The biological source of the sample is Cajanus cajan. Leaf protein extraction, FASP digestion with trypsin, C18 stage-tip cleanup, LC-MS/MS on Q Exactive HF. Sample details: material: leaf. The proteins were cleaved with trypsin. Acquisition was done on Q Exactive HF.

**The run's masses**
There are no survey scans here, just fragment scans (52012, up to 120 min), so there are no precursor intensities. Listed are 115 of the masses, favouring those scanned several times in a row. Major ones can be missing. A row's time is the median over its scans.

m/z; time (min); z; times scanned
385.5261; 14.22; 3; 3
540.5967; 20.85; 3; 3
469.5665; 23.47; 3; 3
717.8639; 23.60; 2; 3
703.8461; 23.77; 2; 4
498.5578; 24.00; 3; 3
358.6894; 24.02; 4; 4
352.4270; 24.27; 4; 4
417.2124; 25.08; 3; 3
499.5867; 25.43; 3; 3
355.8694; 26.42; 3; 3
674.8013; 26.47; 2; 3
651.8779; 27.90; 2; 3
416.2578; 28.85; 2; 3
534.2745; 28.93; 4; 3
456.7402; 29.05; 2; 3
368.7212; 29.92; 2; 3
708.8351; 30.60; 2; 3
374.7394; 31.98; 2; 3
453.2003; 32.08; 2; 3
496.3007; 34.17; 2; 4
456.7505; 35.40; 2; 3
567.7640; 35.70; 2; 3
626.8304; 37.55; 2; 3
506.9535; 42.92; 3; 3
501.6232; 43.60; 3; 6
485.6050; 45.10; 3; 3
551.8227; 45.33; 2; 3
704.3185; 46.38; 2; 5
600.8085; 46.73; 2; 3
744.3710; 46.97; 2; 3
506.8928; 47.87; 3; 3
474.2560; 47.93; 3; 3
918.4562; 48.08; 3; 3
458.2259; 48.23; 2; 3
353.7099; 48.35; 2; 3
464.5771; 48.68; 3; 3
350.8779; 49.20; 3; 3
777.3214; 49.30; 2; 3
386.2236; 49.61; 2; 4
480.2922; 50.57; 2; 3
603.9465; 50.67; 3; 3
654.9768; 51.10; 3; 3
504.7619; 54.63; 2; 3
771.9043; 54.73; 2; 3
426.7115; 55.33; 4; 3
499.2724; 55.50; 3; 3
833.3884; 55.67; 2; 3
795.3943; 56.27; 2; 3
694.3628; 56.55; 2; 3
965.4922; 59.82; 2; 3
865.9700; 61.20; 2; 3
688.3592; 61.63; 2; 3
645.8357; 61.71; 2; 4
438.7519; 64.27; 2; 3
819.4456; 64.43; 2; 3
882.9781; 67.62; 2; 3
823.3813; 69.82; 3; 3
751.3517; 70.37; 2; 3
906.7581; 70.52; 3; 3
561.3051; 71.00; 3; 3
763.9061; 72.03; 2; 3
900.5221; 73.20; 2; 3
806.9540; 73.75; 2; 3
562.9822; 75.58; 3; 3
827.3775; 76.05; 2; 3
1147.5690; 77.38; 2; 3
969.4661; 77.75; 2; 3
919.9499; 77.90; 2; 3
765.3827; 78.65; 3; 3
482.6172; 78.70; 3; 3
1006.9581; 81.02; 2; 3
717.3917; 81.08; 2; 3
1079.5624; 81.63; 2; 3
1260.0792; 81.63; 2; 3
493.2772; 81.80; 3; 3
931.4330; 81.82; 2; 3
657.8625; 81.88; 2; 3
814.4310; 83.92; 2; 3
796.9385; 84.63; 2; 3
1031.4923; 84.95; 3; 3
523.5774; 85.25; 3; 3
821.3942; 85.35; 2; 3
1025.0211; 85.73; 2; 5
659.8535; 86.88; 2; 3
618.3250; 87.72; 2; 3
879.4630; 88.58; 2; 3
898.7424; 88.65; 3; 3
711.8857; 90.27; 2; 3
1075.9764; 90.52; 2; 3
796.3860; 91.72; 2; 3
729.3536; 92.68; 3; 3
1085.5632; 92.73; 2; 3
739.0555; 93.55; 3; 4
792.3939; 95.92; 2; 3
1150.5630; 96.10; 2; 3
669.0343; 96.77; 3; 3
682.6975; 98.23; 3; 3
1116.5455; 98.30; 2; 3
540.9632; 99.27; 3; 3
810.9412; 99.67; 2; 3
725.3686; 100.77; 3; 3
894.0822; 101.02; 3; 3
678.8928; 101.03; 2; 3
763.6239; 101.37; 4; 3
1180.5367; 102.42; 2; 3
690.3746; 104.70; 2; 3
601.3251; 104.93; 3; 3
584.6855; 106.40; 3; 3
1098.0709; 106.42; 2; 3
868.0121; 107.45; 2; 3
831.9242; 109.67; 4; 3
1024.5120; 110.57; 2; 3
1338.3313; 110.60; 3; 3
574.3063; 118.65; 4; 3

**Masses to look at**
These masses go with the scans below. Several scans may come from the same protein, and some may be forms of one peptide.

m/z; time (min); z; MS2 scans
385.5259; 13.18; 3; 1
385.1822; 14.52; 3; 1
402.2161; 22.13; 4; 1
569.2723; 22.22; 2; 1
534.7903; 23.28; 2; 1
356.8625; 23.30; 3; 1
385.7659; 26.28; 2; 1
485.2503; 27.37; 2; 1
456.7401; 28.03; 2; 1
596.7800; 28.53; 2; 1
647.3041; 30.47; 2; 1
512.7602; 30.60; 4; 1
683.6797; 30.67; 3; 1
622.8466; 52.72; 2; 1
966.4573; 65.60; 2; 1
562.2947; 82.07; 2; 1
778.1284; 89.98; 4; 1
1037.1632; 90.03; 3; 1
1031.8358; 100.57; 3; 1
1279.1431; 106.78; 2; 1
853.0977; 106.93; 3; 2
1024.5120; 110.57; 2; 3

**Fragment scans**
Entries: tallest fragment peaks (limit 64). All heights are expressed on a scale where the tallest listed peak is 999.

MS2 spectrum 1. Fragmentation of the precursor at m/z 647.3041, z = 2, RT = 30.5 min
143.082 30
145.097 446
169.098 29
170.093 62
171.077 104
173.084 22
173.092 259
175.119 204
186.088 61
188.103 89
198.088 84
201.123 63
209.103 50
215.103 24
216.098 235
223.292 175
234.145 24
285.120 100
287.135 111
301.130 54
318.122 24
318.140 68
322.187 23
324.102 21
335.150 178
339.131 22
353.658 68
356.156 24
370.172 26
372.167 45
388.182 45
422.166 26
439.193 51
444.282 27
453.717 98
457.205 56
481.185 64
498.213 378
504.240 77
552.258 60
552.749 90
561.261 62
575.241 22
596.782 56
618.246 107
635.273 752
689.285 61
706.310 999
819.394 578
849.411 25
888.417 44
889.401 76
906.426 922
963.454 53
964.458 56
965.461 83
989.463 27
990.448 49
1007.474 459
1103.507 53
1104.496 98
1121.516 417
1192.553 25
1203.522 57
Call: TANTSLAHYC[Carbamidomethyl]R
How sure: confident
Peaks accounted for: 706.310 = y5, 906.426 = y7, 635.273 = y4, 819.394 = y6, 1007.474 = y8, 145.097 = a2, 1121.516 = y9, 498.213 = y3, 173.092 = b2, 216.098 = int. NT, 175.119 = y1, 335.150 = y2, 287.135 = b3, 618.246 = y4-17, 1104.496 = y9-17, 453.717 = y7^2, 552.749 = y9-17^2, 188.103 = int. NT-28, 198.088 = int. NT-18, 504.240 = y8^2, 889.401 = y7-17, 353.658 = y5^2, 481.185 = y3-17, 201.123 = int. SL, 561.261 = y9^2, 689.285 = y5-17, 186.088 = int. AN, 552.258 = y9-18^2, 596.782 = y10^2, 457.205 = b5-18, 301.130 = int. HY, 1103.507 = y9-18, 209.103 = int. AH, 990.448 = y8-17, 388.182 = b4, 372.167 = int. AHY, 888.417 = y7-18, 989.463 = y8-18, 370.172 = b4-18, 1192.553 = y10, 318.122 = y2-17, 322.187 = int. LAH, 324.102 = int. YC[Carbamidomethyl]

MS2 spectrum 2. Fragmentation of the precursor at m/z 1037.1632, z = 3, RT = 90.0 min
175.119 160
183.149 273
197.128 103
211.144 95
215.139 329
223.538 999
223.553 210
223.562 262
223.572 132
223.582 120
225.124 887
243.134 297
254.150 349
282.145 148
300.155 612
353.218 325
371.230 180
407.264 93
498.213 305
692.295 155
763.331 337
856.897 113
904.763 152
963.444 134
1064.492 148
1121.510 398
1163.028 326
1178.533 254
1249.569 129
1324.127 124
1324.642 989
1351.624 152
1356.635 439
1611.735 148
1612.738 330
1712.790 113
Call: ELGVPIIM[Oxidation]HDYLTGGFTANTSLAH[Carbamidomethyl]YC[Carbamidomethyl]R
How sure: possible
Peaks accounted for: 225.124 = b2-18, 300.155 = b3, 254.150 = int. GVP, 763.331 = y5, 215.139 = a2, 498.213 = y3, 243.134 = b2, 183.149 = int. PI-28, 1178.533 = y9, 175.119 = y1, 692.295 = y4, 282.145 = b3-18, 1611.735 = y14, 1064.492 = y8, 963.444 = y7, 1249.569 = y10, 1712.790 = y15, 856.897 = y15^2, 197.128 = int. VP, 211.144 = int. PI

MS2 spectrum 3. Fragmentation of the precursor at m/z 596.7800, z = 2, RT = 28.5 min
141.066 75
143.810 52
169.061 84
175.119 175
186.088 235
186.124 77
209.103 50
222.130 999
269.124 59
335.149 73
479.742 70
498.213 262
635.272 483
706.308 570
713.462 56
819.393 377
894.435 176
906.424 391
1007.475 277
Against scan 1, the neutral mass is about 101.05 Da lighter. The peaks in common include that scan's y1, y2, y3, y4, y5, y6, y7 and y8. Shifted by that mass: scan 1's b3 to 186.088 (b2 here).
Call: ANTSLAHYC[Carbamidomethyl]R
How sure: confident
Peaks accounted for: 706.308 = y5, 635.272 = y4, 906.424 = y7, 819.393 = y6, 1007.475 = y8, 498.213 = y3, 186.088 = b2, 175.119 = y1, 169.061 = b2-17, 335.149 = y2, 269.124 = b3-18, 209.103 = int. AH

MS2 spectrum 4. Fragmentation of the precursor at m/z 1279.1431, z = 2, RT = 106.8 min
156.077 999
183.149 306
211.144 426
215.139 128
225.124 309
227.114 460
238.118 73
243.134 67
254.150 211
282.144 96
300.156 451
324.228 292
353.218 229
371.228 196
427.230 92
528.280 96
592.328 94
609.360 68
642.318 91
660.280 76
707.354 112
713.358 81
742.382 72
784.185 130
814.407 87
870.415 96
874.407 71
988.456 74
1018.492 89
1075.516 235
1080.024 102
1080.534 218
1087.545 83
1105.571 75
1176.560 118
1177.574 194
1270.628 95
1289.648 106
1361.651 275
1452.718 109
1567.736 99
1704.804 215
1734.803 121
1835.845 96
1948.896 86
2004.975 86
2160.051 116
Call: ELGVPIIMHDYLTGGFTANTSLAH
How sure: confident
Peaks accounted for: 156.077 = y1, 227.114 = y2, 300.156 = b3, 211.144 = int. PI, 225.124 = b2-18, 183.149 = int. PI-28, 324.228 = int. PII, 1075.516 = y11, 1080.534 = y20^2+i, 1704.804 = y16, 254.150 = int. GVP, 215.139 = a2, 1176.560 = y12, 707.354 = int. PIIMHD, 1452.718 = y14, 1289.648 = y13, 1080.024 = y20^2, 1567.736 = y15, 282.144 = b3-18, 528.280 = y5, 1835.845 = y17, 1270.628 = precursor-17^2, 592.328 = int. PIIMH, 427.230 = y4, 642.318 = y6, 1018.492 = y10, 814.407 = y8, 1948.896 = y18, 713.358 = y7, 1105.571 = b10, 609.360 = b6, 243.134 = b2

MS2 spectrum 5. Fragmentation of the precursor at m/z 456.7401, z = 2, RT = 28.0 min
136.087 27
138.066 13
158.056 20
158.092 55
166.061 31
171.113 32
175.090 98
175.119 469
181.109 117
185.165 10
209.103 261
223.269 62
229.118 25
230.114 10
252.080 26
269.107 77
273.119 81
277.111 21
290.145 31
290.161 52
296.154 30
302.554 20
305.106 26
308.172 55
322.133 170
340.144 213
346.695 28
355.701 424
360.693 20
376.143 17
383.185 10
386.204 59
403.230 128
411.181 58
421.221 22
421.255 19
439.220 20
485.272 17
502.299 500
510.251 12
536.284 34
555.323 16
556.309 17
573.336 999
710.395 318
Call: AMHAVIDR
How sure: confident
Peaks accounted for: 573.336 = y5, 502.299 = y4, 175.119 = y1, 355.701 = y6^2, 710.395 = y6, 209.103 = int. HA, 340.144 = b3, 322.133 = b3-18, 403.230 = y3, 181.109 = int. HA-28, 175.090 = a2, 273.119 = y2-17, 269.107 = int. MH, 386.204 = y3-17, 411.181 = b4, 308.172 = int. HAV, 158.092 = y1-17, 171.113 = int. AV, 290.145 = y2, 346.695 = y6-18^2, 229.118 = int. ID, 421.221 = y7^2, 421.255 = int. HAVI, 485.272 = y4-17, 556.309 = y5-17, 555.323 = y5-18, 510.251 = b5, 383.185 = a4

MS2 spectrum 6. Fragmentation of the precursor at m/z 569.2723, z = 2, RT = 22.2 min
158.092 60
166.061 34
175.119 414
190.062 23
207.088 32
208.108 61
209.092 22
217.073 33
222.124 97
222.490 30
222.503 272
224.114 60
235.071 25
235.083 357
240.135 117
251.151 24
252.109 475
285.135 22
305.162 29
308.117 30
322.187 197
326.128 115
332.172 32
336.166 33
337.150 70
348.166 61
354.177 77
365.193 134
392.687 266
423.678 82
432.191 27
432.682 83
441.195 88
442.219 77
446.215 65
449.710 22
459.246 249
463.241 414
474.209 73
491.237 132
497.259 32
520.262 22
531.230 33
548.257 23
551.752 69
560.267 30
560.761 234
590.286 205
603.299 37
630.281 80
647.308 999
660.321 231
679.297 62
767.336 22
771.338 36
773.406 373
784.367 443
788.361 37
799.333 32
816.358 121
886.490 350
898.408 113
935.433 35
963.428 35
Call: [Gln->pyro-Glu]-QKNHGMHFR
How sure: confident
Peaks accounted for: 647.308 = y5, 784.367 = y6, 175.119 = y1, 463.241 = a4, 392.687 = y6^2, 459.246 = y3, 560.761 = precursor-17^2, 590.286 = y4, 322.187 = y2, 491.237 = b4, 816.358 = b7, 240.135 = b2, 326.128 = int. HGM, 898.408 = y7, 222.124 = b2-18, 441.195 = y7-17^2, 630.281 = y5-17, 442.219 = y3-17, 354.177 = b3, 474.209 = b4-17, 337.150 = b3-17, 679.297 = b6, 158.092 = y1-17, 788.361 = a7, 963.428 = b8, 935.433 = a8, 336.166 = b3-18, 531.230 = b5-17, 799.333 = b7-17, 560.267 = precursor-18^2, 305.162 = y2-17, 548.257 = b5, 285.135 = int. HF, 520.262 = a5, 449.710 = y7^2, 767.336 = y6-17
Probable co-eluting peptide: NHLIYGQHR/2 at m/z 569.30, with 252.109 = b2, 365.193 = b3, 497.259 = y4, 660.321 = y5, 773.406 = y6, 886.490 = y7

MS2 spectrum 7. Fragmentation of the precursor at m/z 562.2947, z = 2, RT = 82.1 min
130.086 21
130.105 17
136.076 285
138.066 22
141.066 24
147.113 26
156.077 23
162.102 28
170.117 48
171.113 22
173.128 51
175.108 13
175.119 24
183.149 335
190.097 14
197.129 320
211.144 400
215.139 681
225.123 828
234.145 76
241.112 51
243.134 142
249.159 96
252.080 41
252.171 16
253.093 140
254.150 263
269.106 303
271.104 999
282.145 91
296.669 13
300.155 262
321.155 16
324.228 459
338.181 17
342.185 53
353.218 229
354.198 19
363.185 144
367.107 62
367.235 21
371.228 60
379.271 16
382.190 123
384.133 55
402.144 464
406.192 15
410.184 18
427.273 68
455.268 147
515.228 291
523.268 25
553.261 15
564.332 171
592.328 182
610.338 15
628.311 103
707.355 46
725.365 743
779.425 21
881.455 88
Against scan 4, the neutral mass is about 1433.70 Da lighter. Shared peaks include that scan's b2 and b3. Shifted by that mass, divided by the ion's charge: scan 4's y16 to 271.104 (y2 here), y17 to 402.144 (y3 here), y20^2 to 363.185 (y6^2 here).
Call: ELGVPIIMHD
How sure: confident
Peaks accounted for: 271.104 = y2, 225.123 = b2-18, 725.365 = y6, 215.139 = a2, 402.144 = y3, 324.228 = int. PII, 211.144 = int. PI, 183.149 = int. PI-28, 197.129 = int. VP, 269.106 = int. MH, 515.228 = y4, 254.150 = int. GVP, 300.155 = b3, 592.328 = int. PIIMH, 455.268 = int. PIIM, 363.185 = y6^2, 243.134 = b2, 253.093 = y2-18, 382.190 = int. IMH, 628.311 = y5, 282.145 = b3-18, 881.455 = y8, 384.133 = y3-18, 241.112 = int. MH-28, 707.355 = y6-18, 171.113 = int. LG, 367.235 = int. LGVP

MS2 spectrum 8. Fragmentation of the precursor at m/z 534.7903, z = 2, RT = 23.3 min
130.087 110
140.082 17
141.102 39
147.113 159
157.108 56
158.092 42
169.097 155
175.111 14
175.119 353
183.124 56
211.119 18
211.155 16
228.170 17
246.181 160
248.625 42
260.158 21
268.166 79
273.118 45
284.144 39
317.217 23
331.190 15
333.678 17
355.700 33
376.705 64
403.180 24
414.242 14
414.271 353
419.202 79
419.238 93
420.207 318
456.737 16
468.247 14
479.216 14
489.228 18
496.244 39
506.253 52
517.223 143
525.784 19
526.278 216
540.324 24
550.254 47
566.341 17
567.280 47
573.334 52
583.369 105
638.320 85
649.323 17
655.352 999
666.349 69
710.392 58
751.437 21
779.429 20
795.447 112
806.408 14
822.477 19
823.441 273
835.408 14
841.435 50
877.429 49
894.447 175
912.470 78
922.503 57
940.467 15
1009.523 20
Relative to scan 5, the neutral mass is about 156.10 Da heavier. Recurring here: scan 5's y1, y5, y6 and y6^2. Shifted by that mass: scan 5's b3 to 496.244 (b4 here), b4 to 567.280 (b5 here), b5 to 666.349 (b6 here).
Call: RAMHAVIDR
How sure: confident
Peaks accounted for: 175.119 = y1, 526.278 = precursor-17^2, 912.470 = y8, 666.349 = b6, 710.392 = y6, 157.108 = y1-18, 573.334 = y5, 841.435 = y7, 877.429 = b8-17, 567.280 = b5, 550.254 = b5-17, 273.118 = y2-17, 158.092 = y1-17, 248.625 = b4^2, 496.244 = b4, 284.144 = b5^2, 355.700 = y6^2, 751.437 = a7, 779.429 = b7, 525.784 = precursor-18^2, 211.119 = b2-17, 333.678 = b6^2, 649.323 = b6-17, 456.737 = y8^2, 331.190 = a3, 468.247 = a4, 479.216 = b4-17

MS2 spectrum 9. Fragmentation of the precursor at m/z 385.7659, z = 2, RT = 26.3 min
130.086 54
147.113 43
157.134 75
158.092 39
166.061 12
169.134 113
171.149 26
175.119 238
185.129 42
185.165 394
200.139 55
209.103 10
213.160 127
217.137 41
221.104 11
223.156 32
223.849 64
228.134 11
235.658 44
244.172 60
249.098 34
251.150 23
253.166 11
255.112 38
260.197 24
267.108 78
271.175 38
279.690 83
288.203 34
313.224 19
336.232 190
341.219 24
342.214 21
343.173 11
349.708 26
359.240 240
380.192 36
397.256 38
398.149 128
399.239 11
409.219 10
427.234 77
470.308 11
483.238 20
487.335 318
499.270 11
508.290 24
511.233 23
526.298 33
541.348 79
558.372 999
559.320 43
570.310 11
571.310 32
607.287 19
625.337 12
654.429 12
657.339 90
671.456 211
Call: VLAKALR
How sure: confident
Peaks accounted for: 558.372 = y5, 185.165 = a2, 487.335 = y4, 359.240 = y3, 175.119 = y1, 671.456 = y6, 336.232 = y6^2, 213.160 = b2, 279.690 = y5^2, 541.348 = y5-17, 157.134 = int. LA-28, 244.172 = y4^2, 200.139 = int. AK, 235.658 = y4-17^2, 185.129 = int. LA, 158.092 = y1-17, 271.175 = y2-17, 288.203 = y2, 342.214 = y3-17, 313.224 = int. LAK, 654.429 = y6-17, 470.308 = y4-17

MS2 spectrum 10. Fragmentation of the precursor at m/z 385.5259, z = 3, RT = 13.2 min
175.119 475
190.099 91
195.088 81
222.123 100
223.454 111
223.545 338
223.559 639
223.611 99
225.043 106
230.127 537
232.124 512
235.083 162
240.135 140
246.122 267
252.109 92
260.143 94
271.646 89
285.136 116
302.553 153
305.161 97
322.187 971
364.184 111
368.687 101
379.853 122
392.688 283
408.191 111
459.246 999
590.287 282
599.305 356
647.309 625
Compared with scan 6, this peptide measures about 17.03 Da heavier. Shared peaks include that scan's y1, y2, y3, y4, y5 and y6^2.
Call: QKNHGMHFR
How sure: confident
Peaks accounted for: 459.246 = y3, 322.187 = y2, 647.309 = y5, 230.127 = y3^2, 175.119 = y1, 392.688 = y6^2, 590.287 = y4, 246.122 = b4-17^2, 240.135 = b2-17, 379.853 = precursor-17^3, 285.136 = int. HF, 408.191 = b7-18^2, 305.161 = y2-17, 252.109 = int. NH, 195.088 = int. HG

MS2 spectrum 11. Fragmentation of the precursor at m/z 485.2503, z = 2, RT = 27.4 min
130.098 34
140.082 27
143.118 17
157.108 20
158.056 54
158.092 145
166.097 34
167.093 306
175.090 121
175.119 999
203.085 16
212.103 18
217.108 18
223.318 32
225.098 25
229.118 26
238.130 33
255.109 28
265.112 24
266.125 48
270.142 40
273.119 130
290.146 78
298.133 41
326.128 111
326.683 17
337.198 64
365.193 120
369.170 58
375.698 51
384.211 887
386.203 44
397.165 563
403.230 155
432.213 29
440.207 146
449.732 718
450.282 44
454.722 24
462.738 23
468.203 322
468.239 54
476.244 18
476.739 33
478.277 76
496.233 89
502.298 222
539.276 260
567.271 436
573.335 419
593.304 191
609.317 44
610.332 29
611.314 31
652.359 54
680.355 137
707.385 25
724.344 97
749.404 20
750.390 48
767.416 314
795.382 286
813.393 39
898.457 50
Against scan 5, this peptide measures about 57.02 Da heavier. Recurring here: that scan's y1, y2, y3, y4 and y5. Moved by the same mass, divided by the ion's charge: that scan's b3 to 397.165, b4 to 468.203, b5 to 567.271, y6 to 767.416, y6^2 to 384.211.
Call: AMH[Carbamidomethyl]AVIDR
How sure: probable
Peaks accounted for: 175.119 = y1, 384.211 = y6^2, 449.732 = y7^2, 397.165 = b3, 567.271 = b5, 573.335 = y5, 468.203 = b4, 767.416 = y6, 795.382 = b7, 539.276 = a5, 502.298 = y4, 403.230 = y3, 440.207 = a4, 158.092 = y1-17, 680.355 = b6, 273.119 = y2-17, 175.090 = a2, 365.193 = int. H[Carbamidomethyl]AV, 326.128 = int. MH[Carbamidomethyl], 496.233 = int. MH[Carbamidomethyl]AV, 290.146 = y2, 478.277 = int. H[Carbamidomethyl]AVI, 369.170 = a3, 652.359 = a6, 375.698 = y6-17^2, 898.457 = y7, 266.125 = int. H[Carbamidomethyl]A, 750.390 = y6-17, 386.203 = y3-17, 298.133 = int. MH[Carbamidomethyl]-28, 238.130 = int. H[Carbamidomethyl]A-28, 476.739 = precursor-17^2, 229.118 = int. ID, 157.108 = y1-18, 749.404 = y6-18, 476.244 = precursor-18^2, 203.085 = b2

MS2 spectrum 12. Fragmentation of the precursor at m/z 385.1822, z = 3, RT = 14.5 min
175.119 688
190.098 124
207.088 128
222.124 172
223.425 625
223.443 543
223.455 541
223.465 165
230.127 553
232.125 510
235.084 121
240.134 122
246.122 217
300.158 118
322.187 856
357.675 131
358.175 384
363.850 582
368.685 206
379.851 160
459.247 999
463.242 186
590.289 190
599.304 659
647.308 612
Relative to scan 6, this peptide measures about 15.99 Da heavier. Shared peaks include scan 6's b2, y1, y2 and y3.
Call: [Gln->pyro-Glu]-QKNHGM[Oxidation]HFR
How sure: likely
Other contenders: [Gln->pyro-Glu]-QKNH[Oxidation]GMHFR, unlikely
The site of the modification is ambiguous.
Peaks accounted for (first sequence): 459.247 = y3, 322.187 = y2, 175.119 = y1, 599.304 = y5-64, 363.850 = precursor-64^3, 230.127 = y3^2, 246.122 = b4^2, 222.124 = b2-18, 240.134 = b2

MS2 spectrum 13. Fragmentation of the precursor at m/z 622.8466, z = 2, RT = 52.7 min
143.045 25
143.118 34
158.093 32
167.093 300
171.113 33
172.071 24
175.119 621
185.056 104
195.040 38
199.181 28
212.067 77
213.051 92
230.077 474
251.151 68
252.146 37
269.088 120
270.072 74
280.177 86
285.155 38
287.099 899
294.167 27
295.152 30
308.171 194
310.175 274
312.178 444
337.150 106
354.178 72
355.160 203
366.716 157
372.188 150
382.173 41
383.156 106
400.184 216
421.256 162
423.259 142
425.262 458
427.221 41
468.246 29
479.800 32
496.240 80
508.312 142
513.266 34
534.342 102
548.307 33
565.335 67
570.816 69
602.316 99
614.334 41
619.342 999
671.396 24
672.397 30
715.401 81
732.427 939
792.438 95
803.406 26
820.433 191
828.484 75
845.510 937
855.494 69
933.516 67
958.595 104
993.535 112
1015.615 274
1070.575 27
Call: DNGLLLH[Carbamidomethyl]IHR
How sure: probable
Peaks accounted for: 619.342 = y4, 732.427 = y5, 845.510 = y6, 287.099 = b3, 175.119 = y1, 230.077 = b2, 425.262 = y3, 312.178 = y2, 1015.615 = y8, 400.184 = b4, 308.171 = int. LH[Carbamidomethyl], 820.433 = b7, 421.256 = int. LLH[Carbamidomethyl], 366.716 = y5^2, 372.188 = a4, 508.312 = y8^2, 423.259 = y6^2, 269.088 = b3-18, 383.156 = b4-17, 958.595 = y7, 534.342 = int. LLLH[Carbamidomethyl], 602.316 = y4-17, 792.438 = a7, 213.051 = b2-17, 280.177 = int. LH[Carbamidomethyl]-28, 715.401 = y5-17, 496.240 = b5-17, 212.067 = b2-18, 828.484 = y6-17, 270.072 = b3-17, 251.151 = int. IH, 933.516 = b8, 565.335 = y9^2, 614.334 = precursor-17^2, 382.173 = b4-18, 285.155 = int. NGL, 143.118 = int. GL-28, 513.266 = b5, 171.113 = int. GL, 158.093 = y1-17, 479.800 = y7^2, 295.152 = y2-17, 294.167 = y2-18, 1070.575 = b9, 803.406 = b7-17, 172.071 = int. NG

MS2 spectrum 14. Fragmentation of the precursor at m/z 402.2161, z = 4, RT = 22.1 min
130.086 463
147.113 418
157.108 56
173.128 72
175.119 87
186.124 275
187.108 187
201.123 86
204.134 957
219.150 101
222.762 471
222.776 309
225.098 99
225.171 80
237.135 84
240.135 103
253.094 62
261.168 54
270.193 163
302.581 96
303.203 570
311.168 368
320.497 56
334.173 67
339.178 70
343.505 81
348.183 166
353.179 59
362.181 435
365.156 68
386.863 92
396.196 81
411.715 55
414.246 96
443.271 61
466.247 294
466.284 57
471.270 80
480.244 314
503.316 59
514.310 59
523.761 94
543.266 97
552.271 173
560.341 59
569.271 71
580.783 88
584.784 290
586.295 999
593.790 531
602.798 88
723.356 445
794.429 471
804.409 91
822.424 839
Call: RLSGGDHVHSGTVVGK
How sure: confident
Peaks accounted for: 586.295 = b6, 204.134 = y2, 822.424 = b8, 303.203 = y3, 593.790 = b12-18^2, 794.429 = a8, 130.086 = y1-17, 723.356 = b7, 362.181 = b7^2, 147.113 = y1, 480.244 = b9^2, 186.124 = y2-18, 187.108 = y2-17, 552.271 = b11^2, 270.193 = b2, 225.098 = int. HS, 543.266 = b11-18^2, 414.246 = b4, 523.761 = b10^2, 804.409 = b8-18, 602.798 = b12^2, 201.123 = int. LS, 237.135 = int. HV, 471.270 = b5, 173.128 = int. LS-28, 569.271 = b6-17, 253.094 = int. DH, 443.271 = a5, 560.341 = y6, 353.179 = b7-18^2, 503.316 = y5, 320.497 = b9^3, 411.715 = b8^2

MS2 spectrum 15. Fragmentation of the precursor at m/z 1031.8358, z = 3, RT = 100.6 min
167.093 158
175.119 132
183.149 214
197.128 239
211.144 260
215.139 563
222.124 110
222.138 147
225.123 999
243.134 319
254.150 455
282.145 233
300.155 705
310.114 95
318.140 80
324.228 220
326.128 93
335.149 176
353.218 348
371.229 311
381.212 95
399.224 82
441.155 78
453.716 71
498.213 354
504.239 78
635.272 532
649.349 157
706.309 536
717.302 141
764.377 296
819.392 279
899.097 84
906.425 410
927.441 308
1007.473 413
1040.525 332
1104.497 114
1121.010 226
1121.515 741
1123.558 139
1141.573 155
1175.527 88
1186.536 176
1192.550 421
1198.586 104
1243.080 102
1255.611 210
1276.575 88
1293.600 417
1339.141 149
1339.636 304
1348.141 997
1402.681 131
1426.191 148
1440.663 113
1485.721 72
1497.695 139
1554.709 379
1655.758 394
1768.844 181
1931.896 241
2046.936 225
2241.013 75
Relative to scan 4, the neutral mass is about 536.21 Da heavier. The peaks in common include that scan's b2 and b3. Shifted by that mass, divided by the ion's charge: that scan's y10 to 1554.709 (y14 here), y16 to 2241.013 (y19 here), y20^2 to 1348.141 (y23^2 here).
Call: ELGVPIIMH[Carbamidomethyl]DYLTGGFTANTSLAHYC[Carbamidomethyl]R
How sure: probable
Peaks accounted for: 225.123 = b2-18, 1348.141 = y23^2, 1121.515 = y9, 300.155 = b3, 215.139 = a2, 706.309 = y5, 635.272 = y4, 254.150 = int. GVP, 1192.550 = y10, 1293.600 = y11, 1007.473 = y8, 906.425 = y7, 1655.758 = y15, 1554.709 = y14, 498.213 = y3, 243.134 = b2, 371.229 = a4, 1339.636 = y23-17^2, 764.377 = int. PIIMH[Carbamidomethyl]D, 819.392 = y6, 211.144 = int. PI, 1931.896 = y17, 197.128 = int. VP, 282.145 = b3-18, 1121.010 = y19^2, 2046.936 = y18, 324.228 = int. PII, 183.149 = int. PI-28, 1768.844 = y16, 335.149 = y2, 1186.536 = y20^2, 649.349 = int. PIIMH[Carbamidomethyl], 1339.141 = y23-18^2, 1426.191 = y25^2, 1497.695 = y13, 175.119 = y1, 1104.497 = y9-17, 1440.663 = y12, 1243.080 = y21^2, 310.114 = int. H[Carbamidomethyl]D, 381.212 = b4-18, 326.128 = int. MH[Carbamidomethyl], 1175.527 = y10-17, 1276.575 = y11-17, 399.224 = b4, 318.140 = y4^2, 504.239 = y8^2, 441.155 = int. MH[Carbamidomethyl]D, 2241.013 = y19, 453.716 = y7^2

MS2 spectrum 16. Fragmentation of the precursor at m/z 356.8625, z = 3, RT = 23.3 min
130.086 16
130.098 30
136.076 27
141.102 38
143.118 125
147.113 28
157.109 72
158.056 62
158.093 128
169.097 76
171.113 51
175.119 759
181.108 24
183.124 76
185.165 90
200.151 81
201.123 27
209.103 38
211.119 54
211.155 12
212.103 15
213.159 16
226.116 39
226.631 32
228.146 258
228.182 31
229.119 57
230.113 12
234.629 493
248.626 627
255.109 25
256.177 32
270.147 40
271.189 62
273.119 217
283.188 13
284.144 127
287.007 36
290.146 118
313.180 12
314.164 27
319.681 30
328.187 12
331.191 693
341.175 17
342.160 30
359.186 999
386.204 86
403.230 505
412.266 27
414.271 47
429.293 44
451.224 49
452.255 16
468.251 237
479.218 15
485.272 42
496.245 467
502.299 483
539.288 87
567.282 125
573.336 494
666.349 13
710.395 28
Same neutral mass as scan 8, in a different charge state and at about the same time. The peaks in common include that scan's b4, b4^2, b5, b5^2, b6, y1, y5 and y6.
Call: RAMHAVIDR
How sure: confident
Peaks accounted for: 359.186 = b3, 175.119 = y1, 331.191 = a3, 248.626 = b4^2, 403.230 = y3, 573.336 = y5, 502.299 = y4, 496.245 = b4, 228.146 = b2, 468.251 = a4, 273.119 = y2-17, 158.093 = y1-17, 284.144 = b5^2, 143.118 = int. AV-28, 567.282 = b5, 290.146 = y2, 185.165 = int. VI-28, 539.288 = a5, 386.204 = y3-17, 200.151 = a2, 157.109 = y1-18, 229.119 = int. ID, 211.119 = b2-17, 171.113 = int. AV, 485.272 = y4-17, 209.103 = int. HA, 342.160 = b3-17, 710.395 = y6, 201.123 = int. ID-28, 181.108 = int. HA-28, 341.175 = b3-18, 213.159 = int. VI, 479.218 = b4-17, 666.349 = b6, 328.187 = int. VID

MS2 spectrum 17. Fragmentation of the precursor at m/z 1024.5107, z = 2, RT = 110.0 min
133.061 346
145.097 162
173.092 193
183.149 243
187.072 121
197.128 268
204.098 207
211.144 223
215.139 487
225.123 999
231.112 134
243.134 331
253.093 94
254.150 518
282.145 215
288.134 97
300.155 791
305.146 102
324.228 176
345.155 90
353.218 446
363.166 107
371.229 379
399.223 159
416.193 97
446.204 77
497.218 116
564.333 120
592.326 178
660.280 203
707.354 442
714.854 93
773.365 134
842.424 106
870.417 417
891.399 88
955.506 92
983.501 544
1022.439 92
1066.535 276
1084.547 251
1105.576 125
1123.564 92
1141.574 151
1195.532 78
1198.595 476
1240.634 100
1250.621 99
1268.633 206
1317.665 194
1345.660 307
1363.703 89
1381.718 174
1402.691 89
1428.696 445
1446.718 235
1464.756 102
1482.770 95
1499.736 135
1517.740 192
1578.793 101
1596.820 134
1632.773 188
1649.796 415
Against scan 4, the neutral mass is about 509.26 Da lighter. The peaks in common include that scan's b2, b3 and b10. Shifted by that mass: that scan's y7 to 204.098 (y2 here), y8 to 305.146 (y3 here), y16 to 1195.532 (y11 here).
Call: ELGVPIIMHDYLTGGFTAN
How sure: confident
Peaks accounted for: 225.123 = b2-18, 300.155 = b3, 254.150 = int. GVP, 215.139 = a2, 707.354 = int. PIIMHD, 1649.796 = y15, 371.229 = a4, 133.061 = y1, 243.134 = b2, 282.145 = b3-18, 204.098 = y2, 1268.633 = b11, 1632.773 = y15-17, 592.326 = int. PIIMH, 324.228 = int. PII, 1381.718 = b12, 399.223 = b4, 1596.820 = b15, 1105.576 = b10, 187.072 = y2-17, 497.218 = int. IMHD, 363.166 = int. TGGF, 1464.756 = b13-18, 305.146 = y3, 1578.793 = b15-18, 1240.634 = a11, 1250.621 = b11-18, 1482.770 = b13, 1363.703 = b12-18, 1195.532 = y11

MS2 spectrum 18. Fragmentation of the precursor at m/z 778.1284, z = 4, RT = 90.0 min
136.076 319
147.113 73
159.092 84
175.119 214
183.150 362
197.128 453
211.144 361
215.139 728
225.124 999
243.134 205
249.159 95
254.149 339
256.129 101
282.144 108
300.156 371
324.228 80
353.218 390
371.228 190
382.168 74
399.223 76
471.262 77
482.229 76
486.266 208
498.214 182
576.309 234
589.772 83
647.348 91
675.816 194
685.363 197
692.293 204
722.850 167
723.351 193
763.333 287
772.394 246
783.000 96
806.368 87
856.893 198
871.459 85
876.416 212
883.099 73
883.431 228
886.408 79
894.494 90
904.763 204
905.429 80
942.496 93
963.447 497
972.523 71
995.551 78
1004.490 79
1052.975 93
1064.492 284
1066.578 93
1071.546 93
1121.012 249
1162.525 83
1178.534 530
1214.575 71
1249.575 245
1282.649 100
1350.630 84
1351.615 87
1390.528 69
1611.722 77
Against scan 15, the neutral mass is about 16.00 Da heavier. Shared peaks include scan 15's b2, b3, b4, y1, y3 and y19^2.
Call: ELGVPIIM[Oxidation]HDYLTGGFTANTSLAH[Carbamidomethyl]YC[Carbamidomethyl]R
How sure: probable
Peaks accounted for: 225.124 = b2-18, 215.139 = a2, 1178.534 = y9, 963.447 = y7, 197.128 = int. VP, 300.156 = b3, 183.150 = int. PI-28, 211.144 = int. PI, 254.149 = int. GVP, 136.076 = Imm-Y, 763.333 = y5, 1064.492 = y8, 1121.012 = y19^2, 1249.575 = y10, 175.119 = y1, 876.416 = y6, 243.134 = b2, 692.293 = y4, 856.893 = y15^2, 675.816 = y11^2, 723.351 = int. PIIM[Oxidation]HD, 371.228 = a4, 498.214 = y3, 282.144 = b3-18, 806.368 = y14^2, 1350.630 = y11, 589.772 = y9^2, 324.228 = int. PII, 1611.722 = y14, 471.262 = int. PIIM[Oxidation], 482.229 = y7^2, 399.223 = b4, 382.168 = y5^2

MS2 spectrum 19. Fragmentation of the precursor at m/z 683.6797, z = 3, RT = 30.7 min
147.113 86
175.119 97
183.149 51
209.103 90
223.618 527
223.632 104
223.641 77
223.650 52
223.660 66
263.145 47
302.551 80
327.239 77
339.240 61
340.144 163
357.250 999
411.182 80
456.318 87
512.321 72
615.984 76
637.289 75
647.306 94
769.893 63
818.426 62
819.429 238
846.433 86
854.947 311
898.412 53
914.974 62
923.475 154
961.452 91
Call: AMHAVIDRQKNHGMHFR selected as M+1
How sure: probable
Peaks accounted for: 854.947 = y14^2, 819.429 = y13^2, 340.144 = b3, 923.475 = y15^2, 175.119 = y1, 647.306 = y5, 846.433 = y14-17^2, 411.182 = b4, 615.984 = y15^3, 769.893 = y12^2, 898.412 = y7

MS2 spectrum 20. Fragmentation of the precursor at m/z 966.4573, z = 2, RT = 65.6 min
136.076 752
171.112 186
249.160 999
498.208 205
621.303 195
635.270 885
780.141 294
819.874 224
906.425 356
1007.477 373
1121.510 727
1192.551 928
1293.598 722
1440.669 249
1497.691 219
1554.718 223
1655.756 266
Relative to scan 1, the neutral mass is about 638.31 Da heavier. Shared peaks include that scan's y3, y4, y7, y8, y9 and y10.
Call: YLTGGFTANTSLAHYC[Carbamidomethyl]R
How sure: confident
Peaks accounted for: 249.160 = a2, 1192.551 = y10, 635.270 = y4, 136.076 = Imm-Y, 1121.510 = y9, 1293.598 = y11, 1007.477 = y8, 906.425 = y7, 1655.756 = y15, 1440.669 = y12, 819.874 = y15-17^2, 1554.718 = y14, 1497.691 = y13, 498.208 = y3, 621.303 = b6-18

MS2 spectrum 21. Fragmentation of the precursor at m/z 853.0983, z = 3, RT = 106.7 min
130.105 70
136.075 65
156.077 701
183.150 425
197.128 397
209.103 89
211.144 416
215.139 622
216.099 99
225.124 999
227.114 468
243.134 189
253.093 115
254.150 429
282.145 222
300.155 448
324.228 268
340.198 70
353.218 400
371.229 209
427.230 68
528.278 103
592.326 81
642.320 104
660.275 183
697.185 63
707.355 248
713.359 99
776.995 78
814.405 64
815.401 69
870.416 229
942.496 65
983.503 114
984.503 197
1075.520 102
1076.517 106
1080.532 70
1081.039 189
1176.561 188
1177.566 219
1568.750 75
Same neutral mass as scan 4, at another charge and at about the same time. The peaks in common include scan 4's y2, y4, y5, y6, y7, y8, y11 and y12.
Call: ELGVPIIMHDYLTGGFTANTSLAH
How sure: confident
Peaks accounted for: 225.124 = b2-18, 156.077 = y1, 215.139 = a2, 227.114 = y2, 300.155 = b3, 254.150 = int. GVP, 183.150 = int. PI-28, 211.144 = int. PI, 197.128 = int. VP, 324.228 = int. PII, 707.355 = int. PIIMHD, 282.145 = b3-18, 1177.566 = y12+i, 243.134 = b2, 1176.561 = y12, 253.093 = int. HD, 1076.517 = y11+i, 642.320 = y6, 528.278 = y5, 1075.520 = y11, 713.359 = y7, 216.099 = int. NT, 209.103 = y2-18, 592.326 = int. PIIMH, 340.198 = y3, 427.230 = y4, 136.075 = Imm-Y, 814.405 = y8

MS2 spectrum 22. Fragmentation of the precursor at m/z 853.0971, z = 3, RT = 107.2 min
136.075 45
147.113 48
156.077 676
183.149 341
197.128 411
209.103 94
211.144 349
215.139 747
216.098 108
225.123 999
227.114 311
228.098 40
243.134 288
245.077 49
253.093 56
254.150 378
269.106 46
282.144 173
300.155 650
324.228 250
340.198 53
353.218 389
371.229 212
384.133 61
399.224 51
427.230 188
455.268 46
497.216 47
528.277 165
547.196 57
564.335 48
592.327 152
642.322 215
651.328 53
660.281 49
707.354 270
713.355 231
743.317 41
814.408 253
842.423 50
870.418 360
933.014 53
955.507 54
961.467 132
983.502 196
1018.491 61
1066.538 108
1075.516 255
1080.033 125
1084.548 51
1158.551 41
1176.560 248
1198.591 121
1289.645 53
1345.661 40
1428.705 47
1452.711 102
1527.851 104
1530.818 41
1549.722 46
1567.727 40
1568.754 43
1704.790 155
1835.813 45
The same neutral mass as scan 4, in a different charge state and at about the same time. Shared peaks include scan 4's y10, y11, y12, y13, y14, y15, y16 and y20^2.
Call: ELGVPIIMHDYLTGGFTANTSLAH
How sure: confident
Peaks accounted for: 225.123 = b2-18, 215.139 = a2, 156.077 = y1, 300.155 = b3, 197.128 = int. VP, 254.150 = int. GVP, 211.144 = int. PI, 183.149 = int. PI-28, 227.114 = y2, 243.134 = b2, 707.354 = int. PIIMHD, 1075.516 = y11, 814.408 = y8, 324.228 = int. PII, 1176.560 = y12, 713.355 = y7, 642.322 = y6, 371.229 = a4, 427.230 = y4, 282.144 = b3-18, 528.277 = y5, 1704.790 = y16, 592.327 = int. PIIMH, 961.467 = y9, 1080.033 = y20^2, 216.098 = int. NT, 1452.711 = y14, 209.103 = y2-18, 1018.491 = y10, 384.133 = int. MHD, 547.196 = int. MHDY, 253.093 = int. HD, 340.198 = y3, 1289.645 = y13, 399.224 = b4, 497.216 = int. IMHD, 269.106 = int. MH, 1549.722 = y15-18, 455.268 = int. PIIM, 136.075 = Imm-Y, 1158.551 = y12-18, 1567.727 = y15

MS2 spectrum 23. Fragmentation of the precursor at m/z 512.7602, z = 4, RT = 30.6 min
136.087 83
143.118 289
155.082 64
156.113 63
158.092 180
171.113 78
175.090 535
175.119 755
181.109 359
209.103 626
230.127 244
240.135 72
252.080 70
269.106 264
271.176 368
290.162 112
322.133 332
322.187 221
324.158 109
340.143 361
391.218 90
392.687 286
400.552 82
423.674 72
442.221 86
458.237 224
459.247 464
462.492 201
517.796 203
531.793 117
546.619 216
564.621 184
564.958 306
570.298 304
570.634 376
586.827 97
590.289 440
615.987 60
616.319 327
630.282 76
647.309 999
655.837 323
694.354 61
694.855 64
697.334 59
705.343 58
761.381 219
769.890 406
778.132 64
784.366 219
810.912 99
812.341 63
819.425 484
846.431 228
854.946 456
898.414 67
Compared with scan 10, this peptide measures about 893.46 Da heavier. Recurring here: that scan's y1, y2, y3, y3^2, y4, y5 and y6^2.
Call: AMHAVIDRQKNHGMHFR
How sure: confident
Peaks accounted for: 647.309 = y5, 175.119 = y1, 209.103 = int. HA, 175.090 = a2, 819.425 = y13^2, 459.247 = y3, 854.946 = y14^2, 590.289 = y4, 769.890 = y12^2, 570.634 = y14^3+i, 340.143 = b3, 181.109 = int. HA-28, 322.133 = b3-18, 655.837 = y10^2, 570.298 = y14^3, 143.118 = int. AV-28, 392.687 = y6^2, 269.106 = int. MH, 230.127 = y3^2, 846.431 = y14-17^2, 322.187 = y2, 784.366 = y6, 761.381 = y12-17^2, 546.619 = y13^3, 158.092 = y1-17, 324.158 = y5^2, 810.912 = y13-17^2, 442.221 = y3-17, 171.113 = int. AV, 630.282 = y5-17, 898.414 = y7, 615.987 = y15^3

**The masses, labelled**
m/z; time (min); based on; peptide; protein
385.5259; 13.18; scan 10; QKNHGMHFR; rbcL
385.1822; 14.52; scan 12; [Gln->pyro-Glu]-QKNHGM[Oxidation]HFR (site uncertain); rbcL
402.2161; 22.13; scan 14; RLSGGDHVHSGTVVGK; rbcL
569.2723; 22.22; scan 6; [Gln->pyro-Glu]-QKNHGMHFR; rbcL
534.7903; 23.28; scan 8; RAMHAVIDR; rbcL
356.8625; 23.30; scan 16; RAMHAVIDR; rbcL
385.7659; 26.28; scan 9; VLAKALR; rbcL
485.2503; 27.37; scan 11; AMH[Carbamidomethyl]AVIDR; rbcL
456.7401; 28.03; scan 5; AMHAVIDR; rbcL
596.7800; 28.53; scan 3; ANTSLAHYC[Carbamidomethyl]R; rbcL
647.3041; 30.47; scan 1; TANTSLAHYC[Carbamidomethyl]R; rbcL
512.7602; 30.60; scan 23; AMHAVIDRQKNHGMHFR; rbcL
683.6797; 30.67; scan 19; AMHAVIDRQKNHGMHFR selected as M+1; rbcL
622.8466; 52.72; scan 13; DNGLLLH[Carbamidomethyl]IHR; rbcL
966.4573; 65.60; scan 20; YLTGGFTANTSLAHYC[Carbamidomethyl]R; rbcL
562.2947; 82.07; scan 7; ELGVPIIMHD; rbcL
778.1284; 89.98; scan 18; ELGVPIIM[Oxidation]HDYLTGGFTANTSLAH[Carbamidomethyl]YC[Carbamidomethyl]R; rbcL
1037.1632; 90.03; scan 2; ELGVPIIM[Oxidation]HDYLTGGFTANTSLAH[Carbamidomethyl]YC[Carbamidomethyl]R (only a guess); rbcL, if the peptide is right
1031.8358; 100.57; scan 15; ELGVPIIMH[Carbamidomethyl]DYLTGGFTANTSLAHYC[Carbamidomethyl]R; rbcL
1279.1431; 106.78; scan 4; ELGVPIIMHDYLTGGFTANTSLAH; rbcL
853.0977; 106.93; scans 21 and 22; ELGVPIIMHDYLTGGFTANTSLAH; rbcL
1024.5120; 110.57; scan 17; ELGVPIIMHDYLTGGFTAN; rbcL

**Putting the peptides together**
- Scans 1, 3, 4, 5, 6, 7, 8, 9, 10, 11, 12, 13, 14, 15, 16, 17, 18, 19, 20, 21, 22 and 23: 14 peptides of Ribulose bisphosphate carboxylase large chain (rbcL, O63094). These scans cover residues 259-334 of its 473 residues. Scan 2 may belong here too.